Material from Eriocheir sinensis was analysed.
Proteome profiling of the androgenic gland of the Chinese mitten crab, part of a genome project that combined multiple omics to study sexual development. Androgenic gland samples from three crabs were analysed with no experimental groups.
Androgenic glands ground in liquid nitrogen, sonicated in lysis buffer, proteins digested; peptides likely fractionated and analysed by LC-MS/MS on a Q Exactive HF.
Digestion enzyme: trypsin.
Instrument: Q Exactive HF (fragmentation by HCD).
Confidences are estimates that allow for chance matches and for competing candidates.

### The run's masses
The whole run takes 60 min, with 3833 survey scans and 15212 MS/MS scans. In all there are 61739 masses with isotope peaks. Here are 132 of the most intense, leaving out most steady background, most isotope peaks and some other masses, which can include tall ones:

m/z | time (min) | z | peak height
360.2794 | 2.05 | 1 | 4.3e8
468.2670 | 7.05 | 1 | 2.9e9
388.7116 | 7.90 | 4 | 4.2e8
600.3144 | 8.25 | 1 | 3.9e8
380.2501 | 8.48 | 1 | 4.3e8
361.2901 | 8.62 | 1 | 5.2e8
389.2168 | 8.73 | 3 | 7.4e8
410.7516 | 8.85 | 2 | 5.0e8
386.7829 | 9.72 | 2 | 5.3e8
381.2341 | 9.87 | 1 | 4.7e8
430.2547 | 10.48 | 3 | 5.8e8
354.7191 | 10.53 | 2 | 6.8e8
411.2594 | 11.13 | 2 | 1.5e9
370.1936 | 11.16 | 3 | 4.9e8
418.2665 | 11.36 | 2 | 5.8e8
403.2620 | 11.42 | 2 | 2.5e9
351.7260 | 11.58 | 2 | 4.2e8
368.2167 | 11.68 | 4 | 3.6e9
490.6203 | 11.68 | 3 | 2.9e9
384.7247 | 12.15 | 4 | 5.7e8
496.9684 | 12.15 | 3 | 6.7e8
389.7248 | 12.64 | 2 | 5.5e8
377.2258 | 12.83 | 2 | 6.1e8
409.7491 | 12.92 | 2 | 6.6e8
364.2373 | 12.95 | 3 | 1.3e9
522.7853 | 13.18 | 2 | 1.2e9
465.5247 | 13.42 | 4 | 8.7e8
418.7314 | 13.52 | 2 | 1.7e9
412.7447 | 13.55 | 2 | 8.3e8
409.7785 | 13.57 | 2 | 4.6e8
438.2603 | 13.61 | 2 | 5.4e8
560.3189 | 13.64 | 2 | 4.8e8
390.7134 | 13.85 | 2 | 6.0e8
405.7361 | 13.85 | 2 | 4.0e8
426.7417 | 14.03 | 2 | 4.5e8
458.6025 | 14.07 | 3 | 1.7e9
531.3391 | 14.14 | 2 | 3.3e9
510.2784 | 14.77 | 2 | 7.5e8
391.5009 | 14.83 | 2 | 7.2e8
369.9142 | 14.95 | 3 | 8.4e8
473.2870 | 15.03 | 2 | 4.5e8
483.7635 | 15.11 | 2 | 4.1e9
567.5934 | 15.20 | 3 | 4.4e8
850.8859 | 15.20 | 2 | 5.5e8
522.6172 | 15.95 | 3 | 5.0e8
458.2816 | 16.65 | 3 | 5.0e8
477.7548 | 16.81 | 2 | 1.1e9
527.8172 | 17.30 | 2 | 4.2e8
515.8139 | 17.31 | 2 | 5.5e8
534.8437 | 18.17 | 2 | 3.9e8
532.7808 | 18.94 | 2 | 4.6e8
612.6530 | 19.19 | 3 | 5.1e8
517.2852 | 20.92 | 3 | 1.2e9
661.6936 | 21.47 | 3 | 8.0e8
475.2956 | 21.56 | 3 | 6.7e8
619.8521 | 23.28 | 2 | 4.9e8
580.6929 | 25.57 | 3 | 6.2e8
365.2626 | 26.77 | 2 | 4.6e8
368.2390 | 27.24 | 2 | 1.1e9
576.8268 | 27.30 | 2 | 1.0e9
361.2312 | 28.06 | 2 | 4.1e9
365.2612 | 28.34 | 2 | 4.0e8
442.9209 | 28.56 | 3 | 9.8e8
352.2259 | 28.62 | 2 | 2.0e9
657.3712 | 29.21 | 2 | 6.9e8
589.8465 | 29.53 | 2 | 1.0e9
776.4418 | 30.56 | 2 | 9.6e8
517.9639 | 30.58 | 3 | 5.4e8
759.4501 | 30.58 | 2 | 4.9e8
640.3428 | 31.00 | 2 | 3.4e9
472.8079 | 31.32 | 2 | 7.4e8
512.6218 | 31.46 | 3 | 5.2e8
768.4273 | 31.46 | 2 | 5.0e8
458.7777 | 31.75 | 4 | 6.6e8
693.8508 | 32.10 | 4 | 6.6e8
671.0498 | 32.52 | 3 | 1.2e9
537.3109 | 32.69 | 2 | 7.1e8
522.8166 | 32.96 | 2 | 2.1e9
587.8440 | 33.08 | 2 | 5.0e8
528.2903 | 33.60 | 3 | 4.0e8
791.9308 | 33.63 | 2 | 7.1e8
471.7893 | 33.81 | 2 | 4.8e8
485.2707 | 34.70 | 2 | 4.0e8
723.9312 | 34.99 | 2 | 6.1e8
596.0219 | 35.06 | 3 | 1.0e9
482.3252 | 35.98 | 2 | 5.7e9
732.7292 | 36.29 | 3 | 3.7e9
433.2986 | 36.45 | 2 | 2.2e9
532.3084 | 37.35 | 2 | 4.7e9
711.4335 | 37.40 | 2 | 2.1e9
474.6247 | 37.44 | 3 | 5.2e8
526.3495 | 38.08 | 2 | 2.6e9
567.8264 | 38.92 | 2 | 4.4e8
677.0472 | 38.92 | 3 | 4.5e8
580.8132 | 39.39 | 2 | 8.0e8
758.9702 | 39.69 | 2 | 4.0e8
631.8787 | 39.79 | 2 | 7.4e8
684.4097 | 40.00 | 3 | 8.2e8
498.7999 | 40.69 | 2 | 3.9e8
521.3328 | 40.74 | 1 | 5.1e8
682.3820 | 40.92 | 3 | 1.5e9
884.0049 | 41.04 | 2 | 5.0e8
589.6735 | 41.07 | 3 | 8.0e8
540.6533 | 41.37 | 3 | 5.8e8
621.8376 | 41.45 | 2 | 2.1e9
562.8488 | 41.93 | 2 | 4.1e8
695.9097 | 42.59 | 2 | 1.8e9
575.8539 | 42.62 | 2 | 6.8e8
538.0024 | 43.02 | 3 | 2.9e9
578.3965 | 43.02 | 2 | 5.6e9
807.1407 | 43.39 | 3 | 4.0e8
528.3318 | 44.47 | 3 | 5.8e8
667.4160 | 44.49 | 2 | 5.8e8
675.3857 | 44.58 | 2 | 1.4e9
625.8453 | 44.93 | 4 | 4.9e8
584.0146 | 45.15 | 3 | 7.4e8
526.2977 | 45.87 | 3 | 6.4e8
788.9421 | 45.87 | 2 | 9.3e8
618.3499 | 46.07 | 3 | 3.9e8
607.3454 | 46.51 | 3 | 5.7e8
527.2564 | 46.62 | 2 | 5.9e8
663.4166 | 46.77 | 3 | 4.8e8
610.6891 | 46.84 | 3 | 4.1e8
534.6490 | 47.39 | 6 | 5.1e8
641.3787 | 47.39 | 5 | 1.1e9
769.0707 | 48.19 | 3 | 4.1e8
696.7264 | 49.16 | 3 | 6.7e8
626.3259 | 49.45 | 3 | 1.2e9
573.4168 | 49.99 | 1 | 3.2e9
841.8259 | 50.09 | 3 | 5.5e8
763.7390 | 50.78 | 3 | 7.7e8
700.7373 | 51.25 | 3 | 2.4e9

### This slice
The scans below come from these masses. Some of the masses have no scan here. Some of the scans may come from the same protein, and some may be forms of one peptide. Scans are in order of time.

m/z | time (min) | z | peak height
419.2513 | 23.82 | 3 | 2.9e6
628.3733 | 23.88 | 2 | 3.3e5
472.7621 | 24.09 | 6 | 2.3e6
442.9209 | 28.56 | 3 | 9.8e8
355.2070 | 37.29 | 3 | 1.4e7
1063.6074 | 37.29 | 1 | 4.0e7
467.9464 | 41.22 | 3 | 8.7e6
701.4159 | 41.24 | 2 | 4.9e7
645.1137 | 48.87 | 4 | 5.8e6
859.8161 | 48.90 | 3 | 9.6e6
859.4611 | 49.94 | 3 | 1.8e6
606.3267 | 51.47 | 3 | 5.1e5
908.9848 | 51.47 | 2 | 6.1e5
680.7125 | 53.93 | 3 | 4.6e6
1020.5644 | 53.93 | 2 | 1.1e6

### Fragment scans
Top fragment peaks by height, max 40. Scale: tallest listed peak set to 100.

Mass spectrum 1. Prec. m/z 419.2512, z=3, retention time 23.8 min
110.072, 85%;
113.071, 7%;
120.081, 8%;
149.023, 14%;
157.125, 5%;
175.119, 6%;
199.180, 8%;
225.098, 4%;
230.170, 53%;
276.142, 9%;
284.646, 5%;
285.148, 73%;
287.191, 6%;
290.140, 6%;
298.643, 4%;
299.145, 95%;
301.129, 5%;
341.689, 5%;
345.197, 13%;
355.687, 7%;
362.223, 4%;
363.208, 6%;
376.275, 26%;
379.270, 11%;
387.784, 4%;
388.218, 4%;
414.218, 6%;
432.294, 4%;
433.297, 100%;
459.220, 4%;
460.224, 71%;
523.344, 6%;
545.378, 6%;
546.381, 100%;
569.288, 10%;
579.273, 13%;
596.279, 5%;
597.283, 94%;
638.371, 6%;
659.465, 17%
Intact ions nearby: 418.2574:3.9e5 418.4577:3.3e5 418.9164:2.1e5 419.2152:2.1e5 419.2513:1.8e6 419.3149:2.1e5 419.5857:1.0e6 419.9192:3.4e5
Matches:
1. [TMT6plex]-DN[Deamidated]HILGK[TMT6plex] 99%
What each peak is:
110.072, 85% imm(H);
113.071, 7% unassigned;
120.081, 8% unassigned;
149.023, 14% unassigned;
157.125, 5% unassigned;
175.119, 6% unassigned;
199.180, 8% unassigned;
225.098, 4% unassigned;
230.170, 53% whole tag;
276.142, 9% unassigned;
284.646, 5% unassigned;
285.148, 73% unassigned;
287.191, 6% unassigned;
290.140, 6% b3-H2O(2+);
298.643, 4% unassigned;
299.145, 95% b3(2+);
301.129, 5% unassigned;
341.689, 5% unassigned;
345.197, 13% b1;
355.687, 7% b4(2+);
362.223, 4% unassigned;
363.208, 6% unassigned;
376.275, 26% y1;
379.270, 11% unassigned;
387.784, 4% unassigned;
388.218, 4% unassigned;
414.218, 6% unassigned;
432.294, 4% unassigned;
433.297, 100% y2;
459.220, 4% unassigned;
460.224, 71% b2;
523.344, 6% unassigned;
545.378, 6% unassigned;
546.381, 100% y3;
569.288, 10% a3;
579.273, 13% b3-H2O;
596.279, 5% unassigned;
597.283, 94% b3;
638.371, 6% unassigned;
659.465, 17% y4

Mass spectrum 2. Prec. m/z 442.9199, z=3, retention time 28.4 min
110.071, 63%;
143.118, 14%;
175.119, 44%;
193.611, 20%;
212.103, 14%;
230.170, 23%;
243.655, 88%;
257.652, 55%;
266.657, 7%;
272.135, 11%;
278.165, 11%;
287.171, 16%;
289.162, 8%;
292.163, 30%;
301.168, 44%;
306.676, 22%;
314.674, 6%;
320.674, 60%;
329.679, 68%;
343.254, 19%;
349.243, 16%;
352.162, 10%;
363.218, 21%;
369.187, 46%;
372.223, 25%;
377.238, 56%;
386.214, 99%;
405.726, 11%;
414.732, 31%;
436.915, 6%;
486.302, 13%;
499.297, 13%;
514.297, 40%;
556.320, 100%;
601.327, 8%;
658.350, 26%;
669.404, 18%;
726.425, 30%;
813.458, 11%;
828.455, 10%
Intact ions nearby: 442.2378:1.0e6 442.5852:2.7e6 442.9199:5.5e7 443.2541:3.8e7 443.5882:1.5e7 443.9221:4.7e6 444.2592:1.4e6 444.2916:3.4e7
Matches:
1. [TMT6plex]-ATPGTPSTLPR 80%
What each peak is:
110.071, 63% unassigned;
143.118, 14% unassigned;
175.119, 44% y1;
193.611, 20% unassigned;
212.103, 14% unassigned;
230.170, 23% whole tag;
243.655, 88% y4(2+);
257.652, 55% unassigned;
266.657, 7% unassigned;
272.135, 11% unassigned;
278.165, 11% y5-H2O(2+);
287.171, 16% y5(2+);
289.162, 8% unassigned;
292.163, 30% unassigned;
301.168, 44% unassigned;
306.676, 22% unassigned;
314.674, 6% unassigned;
320.674, 60% unassigned;
329.679, 68% unassigned;
343.254, 19% unassigned;
349.243, 16% unassigned;
352.162, 10% unassigned;
363.218, 21% unassigned;
369.187, 46% unassigned;
372.223, 25% unassigned;
377.238, 56% unassigned;
386.214, 99% unassigned;
405.726, 11% y8-H2O(2+);
414.732, 31% y8(2+);
436.915, 6% prec-H2O(3+);
486.302, 13% y4;
499.297, 13% unassigned;
514.297, 40% unassigned;
556.320, 100% unassigned;
601.327, 8% unassigned;
658.350, 26% unassigned;
669.404, 18% unassigned;
726.425, 30% unassigned;
813.458, 11% unassigned;
828.455, 10% y8

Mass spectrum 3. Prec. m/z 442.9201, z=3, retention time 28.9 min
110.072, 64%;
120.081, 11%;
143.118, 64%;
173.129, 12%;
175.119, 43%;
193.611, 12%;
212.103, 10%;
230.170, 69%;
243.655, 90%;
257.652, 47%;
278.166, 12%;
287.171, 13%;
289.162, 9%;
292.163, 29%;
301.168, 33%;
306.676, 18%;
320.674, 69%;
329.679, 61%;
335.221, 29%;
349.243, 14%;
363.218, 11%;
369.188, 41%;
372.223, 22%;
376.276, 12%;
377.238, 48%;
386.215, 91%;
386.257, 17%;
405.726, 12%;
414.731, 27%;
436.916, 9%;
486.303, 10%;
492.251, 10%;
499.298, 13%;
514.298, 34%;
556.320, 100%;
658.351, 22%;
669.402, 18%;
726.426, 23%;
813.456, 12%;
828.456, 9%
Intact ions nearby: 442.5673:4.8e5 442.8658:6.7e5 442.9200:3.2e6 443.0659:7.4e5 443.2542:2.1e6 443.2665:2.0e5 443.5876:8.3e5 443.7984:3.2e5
Matches:
1. [TMT6plex]-ATPGTPSTLPR 80%
What each peak is:
110.072, 64% unassigned;
120.081, 11% unassigned;
143.118, 64% unassigned;
173.129, 12% unassigned;
175.119, 43% y1;
193.611, 12% unassigned;
212.103, 10% unassigned;
230.170, 69% whole tag;
243.655, 90% y4(2+);
257.652, 47% unassigned;
278.166, 12% y5-H2O(2+);
287.171, 13% y5(2+);
289.162, 9% unassigned;
292.163, 29% unassigned;
301.168, 33% unassigned;
306.676, 18% unassigned;
320.674, 69% unassigned;
329.679, 61% unassigned;
335.221, 29% unassigned;
349.243, 14% unassigned;
363.218, 11% unassigned;
369.188, 41% unassigned;
372.223, 22% unassigned;
376.276, 12% unassigned;
377.238, 48% unassigned;
386.215, 91% unassigned;
386.257, 17% unassigned;
405.726, 12% y8-H2O(2+);
414.731, 27% y8(2+);
436.916, 9% prec-H2O(3+);
486.303, 10% y4;
492.251, 10% unassigned;
499.298, 13% unassigned;
514.298, 34% unassigned;
556.320, 100% unassigned;
658.351, 22% unassigned;
669.402, 18% unassigned;
726.426, 23% unassigned;
813.456, 12% unassigned;
828.456, 9% y8

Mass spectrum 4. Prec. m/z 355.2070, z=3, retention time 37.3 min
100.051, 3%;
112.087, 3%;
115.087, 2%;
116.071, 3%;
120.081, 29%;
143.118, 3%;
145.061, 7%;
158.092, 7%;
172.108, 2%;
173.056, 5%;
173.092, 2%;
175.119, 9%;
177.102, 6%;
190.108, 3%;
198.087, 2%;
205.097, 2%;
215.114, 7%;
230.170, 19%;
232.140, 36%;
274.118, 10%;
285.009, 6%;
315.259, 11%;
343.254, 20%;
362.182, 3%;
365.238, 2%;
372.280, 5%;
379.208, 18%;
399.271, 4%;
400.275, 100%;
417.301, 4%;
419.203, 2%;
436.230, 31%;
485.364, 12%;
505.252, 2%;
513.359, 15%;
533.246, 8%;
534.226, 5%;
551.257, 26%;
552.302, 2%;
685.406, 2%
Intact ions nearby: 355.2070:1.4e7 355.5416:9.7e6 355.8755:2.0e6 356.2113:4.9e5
Matches:
1. [TMT6plex]-IGIN[Deamidated]GFGR 99%
What each peak is:
100.051, 3% unassigned;
112.087, 3% imm(R-NH3);
115.087, 2% unassigned;
116.071, 3% unassigned;
120.081, 29% imm(F);
143.118, 3% unassigned;
145.061, 7% int. N[Deamidated]G-CO;
158.092, 7% y1-NH3;
172.108, 2% unassigned;
173.056, 5% int. N[Deamidated]G;
173.092, 2% unassigned;
175.119, 9% y1;
177.102, 6% int. GF-CO;
190.108, 3% y3(2+);
198.087, 2% unassigned;
205.097, 2% int. GF;
215.114, 7% y2-NH3;
230.170, 19% whole tag;
232.140, 36% y2;
274.118, 10% unassigned;
285.009, 6% unassigned;
315.259, 11% a1;
343.254, 20% b1;
362.182, 3% y3-NH3;
365.238, 2% unassigned;
372.280, 5% a2;
379.208, 18% y3;
399.271, 4% unassigned;
400.275, 100% b2;
417.301, 4% unassigned;
419.203, 2% y4-NH3;
436.230, 31% y4;
485.364, 12% a3;
505.252, 2% unassigned;
513.359, 15% b3;
533.246, 8% unassigned;
534.226, 5% y5-NH3;
551.257, 26% y5;
552.302, 2% unassigned;
685.406, 2% b5

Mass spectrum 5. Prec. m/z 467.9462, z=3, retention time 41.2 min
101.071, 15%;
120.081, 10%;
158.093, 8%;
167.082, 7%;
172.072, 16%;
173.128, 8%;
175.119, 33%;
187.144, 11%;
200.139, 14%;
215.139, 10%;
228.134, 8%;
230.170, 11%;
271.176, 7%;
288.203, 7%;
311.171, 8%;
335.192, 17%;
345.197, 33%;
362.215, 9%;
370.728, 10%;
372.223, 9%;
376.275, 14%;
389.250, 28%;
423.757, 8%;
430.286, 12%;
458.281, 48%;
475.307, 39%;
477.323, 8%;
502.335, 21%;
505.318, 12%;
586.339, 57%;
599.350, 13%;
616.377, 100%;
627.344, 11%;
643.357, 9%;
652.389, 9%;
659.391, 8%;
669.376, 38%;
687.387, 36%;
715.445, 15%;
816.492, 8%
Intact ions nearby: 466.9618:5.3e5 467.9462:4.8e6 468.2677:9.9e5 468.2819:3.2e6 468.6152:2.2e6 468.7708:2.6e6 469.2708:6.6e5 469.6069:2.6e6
Matches:
1. [TMT6plex]-DLQTVNITLR 99%
What each peak is:
101.071, 15% imm(Q);
120.081, 10% unassigned;
158.093, 8% y1-NH3;
167.082, 7% unassigned;
172.072, 16% unassigned;
173.128, 8% unassigned;
175.119, 33% y1;
187.144, 11% int. IT-CO;
200.139, 14% int. NI-CO;
215.139, 10% int. IT;
228.134, 8% int. NI;
230.170, 11% whole tag;
271.176, 7% y2-NH3;
288.203, 7% y2;
311.171, 8% unassigned;
335.192, 17% unassigned;
345.197, 33% b1;
362.215, 9% unassigned;
370.728, 10% unassigned;
372.223, 9% y3-NH3;
376.275, 14% unassigned;
389.250, 28% y3;
423.757, 8% unassigned;
430.286, 12% a2;
458.281, 48% b2;
475.307, 39% unassigned;
477.323, 8% unassigned;
502.335, 21% y4;
505.318, 12% unassigned;
586.339, 57% b3;
599.350, 13% y5-NH3;
616.377, 100% y5;
627.344, 11% unassigned;
643.357, 9% unassigned;
652.389, 9% unassigned;
659.391, 8% a4;
669.376, 38% b4-H2O;
687.387, 36% b4;
715.445, 15% y6;
816.492, 8% y7

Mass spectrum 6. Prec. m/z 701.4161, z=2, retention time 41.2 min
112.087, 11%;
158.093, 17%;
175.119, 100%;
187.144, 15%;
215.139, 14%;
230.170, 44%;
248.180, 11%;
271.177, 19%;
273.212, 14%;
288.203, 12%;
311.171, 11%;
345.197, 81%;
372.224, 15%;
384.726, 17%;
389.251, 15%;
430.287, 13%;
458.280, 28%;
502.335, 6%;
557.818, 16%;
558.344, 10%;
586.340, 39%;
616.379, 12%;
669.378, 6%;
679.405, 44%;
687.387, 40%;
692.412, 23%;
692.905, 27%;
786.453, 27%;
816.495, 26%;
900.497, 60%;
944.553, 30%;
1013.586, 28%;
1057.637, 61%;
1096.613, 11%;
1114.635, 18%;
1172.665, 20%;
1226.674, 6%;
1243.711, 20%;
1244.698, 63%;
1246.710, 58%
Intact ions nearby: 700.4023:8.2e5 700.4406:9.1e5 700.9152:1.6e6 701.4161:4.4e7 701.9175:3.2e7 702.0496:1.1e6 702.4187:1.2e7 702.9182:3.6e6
Same neutral mass as scan 5, at another charge and at about the same time. Shared peaks include that scan's b3, b4, y1, y2, y3, y4, y5 and y7.
Matches:
1. [TMT6plex]-DLQTVNITLR 99%
What each peak is:
112.087, 11% imm(R-NH3);
158.093, 17% y1-NH3;
175.119, 100% y1;
187.144, 15% int. IT-CO;
215.139, 14% int. IT;
230.170, 44% whole tag;
248.180, 11% unassigned;
271.177, 19% y2-NH3;
273.212, 14% unassigned;
288.203, 12% y2;
311.171, 11% unassigned;
345.197, 81% b1;
372.224, 15% y3-NH3;
384.726, 17% unassigned;
389.251, 15% y3;
430.287, 13% a2;
458.280, 28% b2;
502.335, 6% y4;
557.818, 16% unassigned;
558.344, 10% a3;
586.340, 39% b3;
616.379, 12% y5;
669.378, 6% b4-H2O;
679.405, 44% unassigned;
687.387, 40% b4;
692.412, 23% prec-H2O(2+);
692.905, 27% prec-NH3(2+);
786.453, 27% b5;
816.495, 26% y7;
900.497, 60% b6;
944.553, 30% y8;
1013.586, 28% b7;
1057.637, 61% y9;
1096.613, 11% b8-H2O;
1114.635, 18% b8;
1172.665, 20% unassigned;
1226.674, 6% unassigned;
1243.711, 20% unassigned;
1244.698, 63% unassigned;
1246.710, 58% unassigned

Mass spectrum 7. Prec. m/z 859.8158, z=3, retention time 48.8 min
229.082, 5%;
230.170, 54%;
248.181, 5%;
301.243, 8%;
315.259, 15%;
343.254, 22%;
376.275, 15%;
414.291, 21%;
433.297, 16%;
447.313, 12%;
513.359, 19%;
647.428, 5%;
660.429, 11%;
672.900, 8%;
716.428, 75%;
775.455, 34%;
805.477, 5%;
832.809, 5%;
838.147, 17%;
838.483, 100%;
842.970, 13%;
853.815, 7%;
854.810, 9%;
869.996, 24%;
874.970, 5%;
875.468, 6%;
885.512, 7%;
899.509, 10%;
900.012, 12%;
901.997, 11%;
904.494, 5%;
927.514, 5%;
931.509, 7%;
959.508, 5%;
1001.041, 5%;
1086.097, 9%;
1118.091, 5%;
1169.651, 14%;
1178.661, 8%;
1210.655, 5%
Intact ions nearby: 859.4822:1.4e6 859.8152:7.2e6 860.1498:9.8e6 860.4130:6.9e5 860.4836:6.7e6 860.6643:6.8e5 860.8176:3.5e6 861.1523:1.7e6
Matches:
1. [TMT6plex]-IAVFN[Deamidated]EM[Oxidation]K[TMT6plex]PENIPWGK[TMT6plex] 99%
What each peak is:
229.082, 5% unassigned;
230.170, 54% whole tag;
248.181, 5% unassigned;
301.243, 8% unassigned;
315.259, 15% a1;
343.254, 22% b1;
376.275, 15% y1;
414.291, 21% b2;
433.297, 16% y2;
447.313, 12% unassigned;
513.359, 19% b3;
647.428, 5% unassigned;
660.429, 11% b4;
672.900, 8% unassigned;
716.428, 75% y4;
775.455, 34% b5;
805.477, 5% unassigned;
832.809, 5% unassigned;
838.147, 17% unassigned;
838.483, 100% prec-CH4SO(3+);
842.970, 13% unassigned;
853.815, 7% prec-H2O(3+);
854.810, 9% unassigned;
869.996, 24% y11-CH4SO(2+);
874.970, 5% b11(2+);
875.468, 6% b11(2+) 13C;
885.512, 7% unassigned;
899.509, 10% unassigned;
900.012, 12% unassigned;
901.997, 11% y11(2+);
904.494, 5% b6;
927.514, 5% y12-CH4SO(2+);
931.509, 7% b12(2+);
959.508, 5% y12(2+);
1001.041, 5% unassigned;
1086.097, 9% y15-CH4SO(2+);
1118.091, 5% y15(2+);
1169.651, 14% y8;
1178.661, 8% unassigned;
1210.655, 5% unassigned

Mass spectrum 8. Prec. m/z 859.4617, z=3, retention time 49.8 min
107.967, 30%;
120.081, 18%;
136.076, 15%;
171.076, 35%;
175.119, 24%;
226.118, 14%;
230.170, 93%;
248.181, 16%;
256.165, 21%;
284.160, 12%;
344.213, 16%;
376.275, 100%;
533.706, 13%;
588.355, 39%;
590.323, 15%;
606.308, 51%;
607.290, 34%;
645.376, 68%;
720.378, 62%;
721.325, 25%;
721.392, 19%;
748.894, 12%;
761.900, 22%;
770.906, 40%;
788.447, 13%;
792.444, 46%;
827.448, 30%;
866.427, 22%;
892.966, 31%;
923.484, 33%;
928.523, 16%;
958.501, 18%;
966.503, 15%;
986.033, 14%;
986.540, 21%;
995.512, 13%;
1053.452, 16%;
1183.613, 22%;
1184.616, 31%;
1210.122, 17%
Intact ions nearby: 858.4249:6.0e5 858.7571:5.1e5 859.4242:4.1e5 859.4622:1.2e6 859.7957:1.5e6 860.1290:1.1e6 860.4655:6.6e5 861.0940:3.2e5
Matches:
1. [TMT6plex]-NFN[Deamidated]DK[TMT6plex]TPYTIMFGPDK[TMT6plex] 95%
What each peak is:
107.967, 30% unassigned;
120.081, 18% imm(F);
136.076, 15% imm(Y);
171.076, 35% unassigned;
175.119, 24% unassigned;
226.118, 14% unassigned;
230.170, 93% whole tag;
248.181, 16% unassigned;
256.165, 21% unassigned;
284.160, 12% unassigned;
344.213, 16% b1;
376.275, 100% y1;
533.706, 13% unassigned;
588.355, 39% y3;
590.323, 15% b6(2+);
606.308, 51% b3;
607.290, 34% unassigned;
645.376, 68% y4;
720.378, 62% b8(2+);
721.325, 25% unassigned;
721.392, 19% unassigned;
748.894, 12% unassigned;
761.900, 22% b9-H2O(2+);
770.906, 40% b9(2+);
788.447, 13% unassigned;
792.444, 46% y5;
827.448, 30% b10(2+);
866.427, 22% unassigned;
892.966, 31% b11(2+);
923.484, 33% y6;
928.523, 16% y12(2+);
958.501, 18% unassigned;
966.503, 15% b12(2+);
986.033, 14% y13(2+);
986.540, 21% y13(2+) 13C;
995.512, 13% unassigned;
1053.452, 16% unassigned;
1183.613, 22% unassigned;
1184.616, 31% unassigned;
1210.122, 17% unassigned

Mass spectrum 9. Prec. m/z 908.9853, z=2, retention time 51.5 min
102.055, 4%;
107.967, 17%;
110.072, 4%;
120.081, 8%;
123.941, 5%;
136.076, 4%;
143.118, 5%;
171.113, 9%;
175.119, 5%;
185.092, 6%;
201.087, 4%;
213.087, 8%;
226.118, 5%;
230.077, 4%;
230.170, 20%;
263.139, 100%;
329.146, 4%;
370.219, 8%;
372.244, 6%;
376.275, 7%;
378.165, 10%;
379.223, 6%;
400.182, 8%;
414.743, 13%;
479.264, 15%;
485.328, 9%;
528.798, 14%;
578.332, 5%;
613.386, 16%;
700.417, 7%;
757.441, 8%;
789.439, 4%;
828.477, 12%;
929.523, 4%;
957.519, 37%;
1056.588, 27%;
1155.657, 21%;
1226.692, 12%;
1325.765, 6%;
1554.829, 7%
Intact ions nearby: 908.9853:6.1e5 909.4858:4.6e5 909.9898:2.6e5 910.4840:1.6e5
Matches:
1. [TMT6plex]-AALQSGAEVVAVNDPF 99%
What each peak is:
102.055, 4% imm(E);
107.967, 17% unassigned;
110.072, 4% unassigned;
120.081, 8% imm(F);
123.941, 5% unassigned;
136.076, 4% unassigned;
143.118, 5% int. VA-CO;
171.113, 9% int. VA;
175.119, 5% unassigned;
185.092, 6% int. DP-CO;
201.087, 4% int. AE;
213.087, 8% int. DP;
226.118, 5% unassigned;
230.077, 4% int. ND;
230.170, 20% whole tag;
263.139, 100% y2;
329.146, 4% int. VND;
370.219, 8% unassigned;
372.244, 6% b2;
376.275, 7% unassigned;
378.165, 10% y3;
379.223, 6% unassigned;
400.182, 8% int. AVND;
414.743, 13% unassigned;
479.264, 15% unassigned;
485.328, 9% b3;
528.798, 14% unassigned;
578.332, 5% unassigned;
613.386, 16% b4;
700.417, 7% b5;
757.441, 8% b6;
789.439, 4% unassigned;
828.477, 12% b7;
929.523, 4% a8;
957.519, 37% b8;
1056.588, 27% b9;
1155.657, 21% b10;
1226.692, 12% b11;
1325.765, 6% b12;
1554.829, 7% b14

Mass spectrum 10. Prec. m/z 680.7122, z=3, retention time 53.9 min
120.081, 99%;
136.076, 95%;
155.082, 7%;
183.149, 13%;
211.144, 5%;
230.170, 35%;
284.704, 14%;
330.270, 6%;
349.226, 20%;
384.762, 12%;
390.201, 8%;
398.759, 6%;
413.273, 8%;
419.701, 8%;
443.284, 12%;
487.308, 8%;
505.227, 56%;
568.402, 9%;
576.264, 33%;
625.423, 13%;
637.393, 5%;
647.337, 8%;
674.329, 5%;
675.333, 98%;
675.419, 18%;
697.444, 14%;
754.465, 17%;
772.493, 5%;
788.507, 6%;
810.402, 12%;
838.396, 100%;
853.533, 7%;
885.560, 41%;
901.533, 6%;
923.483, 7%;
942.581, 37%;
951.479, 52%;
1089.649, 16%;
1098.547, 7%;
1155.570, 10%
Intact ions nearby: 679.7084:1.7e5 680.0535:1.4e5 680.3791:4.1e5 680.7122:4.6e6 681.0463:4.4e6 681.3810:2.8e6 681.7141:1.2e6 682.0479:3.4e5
Matches:
1. [TMT6plex]-C[Carbamidomethyl]N[Deamidated]AVYLFGPLK[TMT6plex]EVA 99%
What each peak is:
120.081, 99% imm(F);
136.076, 95% imm(Y);
155.082, 7% int. GP;
183.149, 13% int. PL-CO;
211.144, 5% int. PL;
230.170, 35% whole tag;
284.704, 14% unassigned;
330.270, 6% unassigned;
349.226, 20% unassigned;
384.762, 12% unassigned;
390.201, 8% b1;
398.759, 6% unassigned;
413.273, 8% unassigned;
419.701, 8% unassigned;
443.284, 12% y6(2+);
487.308, 8% int. K[TMT6plex]E;
505.227, 56% b2;
568.402, 9% int. PLK[TMT6plex];
576.264, 33% b3;
625.423, 13% int. GPLK[TMT6plex];
637.393, 5% unassigned;
647.337, 8% a4;
674.329, 5% unassigned;
675.333, 98% b4;
675.419, 18% y4;
697.444, 14% int. PLK[TMT6plex]E;
754.465, 17% unassigned;
772.493, 5% unassigned;
788.507, 6% y5;
810.402, 12% a5;
838.396, 100% b5;
853.533, 7% unassigned;
885.560, 41% y6;
901.533, 6% unassigned;
923.483, 7% a6;
942.581, 37% y7;
951.479, 52% b6;
1089.649, 16% y8;
1098.547, 7% b7;
1155.570, 10% b8

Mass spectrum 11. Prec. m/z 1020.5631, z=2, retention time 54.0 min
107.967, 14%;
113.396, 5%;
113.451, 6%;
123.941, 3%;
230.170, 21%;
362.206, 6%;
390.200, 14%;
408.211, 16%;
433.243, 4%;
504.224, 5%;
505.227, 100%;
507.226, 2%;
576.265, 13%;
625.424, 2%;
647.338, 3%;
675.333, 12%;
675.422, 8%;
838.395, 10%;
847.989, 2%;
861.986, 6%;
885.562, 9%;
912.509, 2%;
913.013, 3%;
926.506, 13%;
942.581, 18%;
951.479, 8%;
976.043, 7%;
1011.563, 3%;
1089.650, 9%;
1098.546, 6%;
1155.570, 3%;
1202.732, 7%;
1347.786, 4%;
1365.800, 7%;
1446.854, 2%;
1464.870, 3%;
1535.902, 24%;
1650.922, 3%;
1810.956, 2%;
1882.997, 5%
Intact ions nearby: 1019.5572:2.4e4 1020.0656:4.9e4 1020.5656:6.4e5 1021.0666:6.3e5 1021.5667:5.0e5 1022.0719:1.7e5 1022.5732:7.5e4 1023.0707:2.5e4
The same neutral mass as scan 10, in a different charge state and at about the same time. Recurring here: that scan's b5, b6, b7, b8, y4, y6, y7 and y8.
Matches:
1. [TMT6plex]-C[Carbamidomethyl]N[Deamidated]AVYLFGPLK[TMT6plex]EVA 99%
What each peak is:
107.967, 14% unassigned;
113.396, 5% unassigned;
113.451, 6% unassigned;
123.941, 3% unassigned;
230.170, 21% whole tag;
362.206, 6% a1;
390.200, 14% b1;
408.211, 16% unassigned;
433.243, 4% unassigned;
504.224, 5% unassigned;
505.227, 100% b2;
507.226, 2% unassigned;
576.265, 13% b3;
625.424, 2% int. GPLK[TMT6plex];
647.338, 3% a4;
675.333, 12% b4;
675.422, 8% y4;
838.395, 10% b5;
847.989, 2% unassigned;
861.986, 6% b11(2+);
885.562, 9% y6;
912.509, 2% unassigned;
913.013, 3% unassigned;
926.506, 13% b12(2+);
942.581, 18% y7;
951.479, 8% b6;
976.043, 7% b13(2+);
1011.563, 3% prec-H2O(2+);
1089.650, 9% y8;
1098.546, 6% b7;
1155.570, 3% b8;
1202.732, 7% y9;
1347.786, 4% y10-H2O;
1365.800, 7% y10;
1446.854, 2% y11-H2O;
1464.870, 3% y11;
1535.902, 24% y12;
1650.922, 3% y13;
1810.956, 2% unassigned;
1882.997, 5% unassigned

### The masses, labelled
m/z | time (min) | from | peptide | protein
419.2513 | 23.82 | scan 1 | [TMT6plex]-DN[Deamidated]HILGK[TMT6plex] | HSP70
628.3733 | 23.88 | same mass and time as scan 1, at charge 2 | [TMT6plex]-DN[Deamidated]HILGK[TMT6plex] | HSP70
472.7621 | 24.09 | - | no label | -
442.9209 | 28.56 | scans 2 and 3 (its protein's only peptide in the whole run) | [TMT6plex]-ATPGTPSTLPR (uncertain) | ADP-ribosyl cyclase/cyclic ADP-ribose hydrolase (A0A0R5AX55), if the peptide is right (rests on one peptide)
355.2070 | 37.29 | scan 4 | [TMT6plex]-IGIN[Deamidated]GFGR | Glyceraldehyde-3-phosphate dehydrogenase (D7RF64)
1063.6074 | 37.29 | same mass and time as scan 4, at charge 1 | [TMT6plex]-IGIN[Deamidated]GFGR | Glyceraldehyde-3-phosphate dehydrogenase (D7RF64)
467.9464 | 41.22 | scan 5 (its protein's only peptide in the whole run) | [TMT6plex]-DLQTVNITLR | Prohibitin (I1E3K0) (rests on one peptide)
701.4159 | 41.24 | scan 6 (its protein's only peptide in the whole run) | [TMT6plex]-DLQTVNITLR | Prohibitin (I1E3K0) (rests on one peptide)
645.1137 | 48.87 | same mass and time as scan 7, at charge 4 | [TMT6plex]-IAVFN[Deamidated]EM[Oxidation]K[TMT6plex]PENIPWGK[TMT6plex] | Glyceraldehyde-3-phosphate dehydrogenase (D7RF64)
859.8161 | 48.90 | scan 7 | [TMT6plex]-IAVFN[Deamidated]EM[Oxidation]K[TMT6plex]PENIPWGK[TMT6plex] | Glyceraldehyde-3-phosphate dehydrogenase (D7RF64)
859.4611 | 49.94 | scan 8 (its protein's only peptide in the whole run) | [TMT6plex]-NFN[Deamidated]DK[TMT6plex]TPYTIMFGPDK[TMT6plex] | Calnexin (A0A193DUV6) (rests on one peptide)
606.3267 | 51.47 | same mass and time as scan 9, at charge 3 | [TMT6plex]-AALQSGAEVVAVNDPF | Glyceraldehyde-3-phosphate dehydrogenase (D7RF64)
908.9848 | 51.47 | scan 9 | [TMT6plex]-AALQSGAEVVAVNDPF | Glyceraldehyde-3-phosphate dehydrogenase (D7RF64)
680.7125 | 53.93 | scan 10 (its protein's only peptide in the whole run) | [TMT6plex]-C[Carbamidomethyl]N[Deamidated]AVYLFGPLK[TMT6plex]EVA | SCPb (rests on one peptide)
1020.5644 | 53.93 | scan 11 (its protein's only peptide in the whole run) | [TMT6plex]-C[Carbamidomethyl]N[Deamidated]AVYLFGPLK[TMT6plex]EVA | SCPb (rests on one peptide)

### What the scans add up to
- Scans 4, 7 and 9: 3 peptides of Glyceraldehyde-3-phosphate dehydrogenase (D7RF64, Eriocheir sinensis). These scans cover residues 4-11, 19-34 and 71-86 of its 333 residues.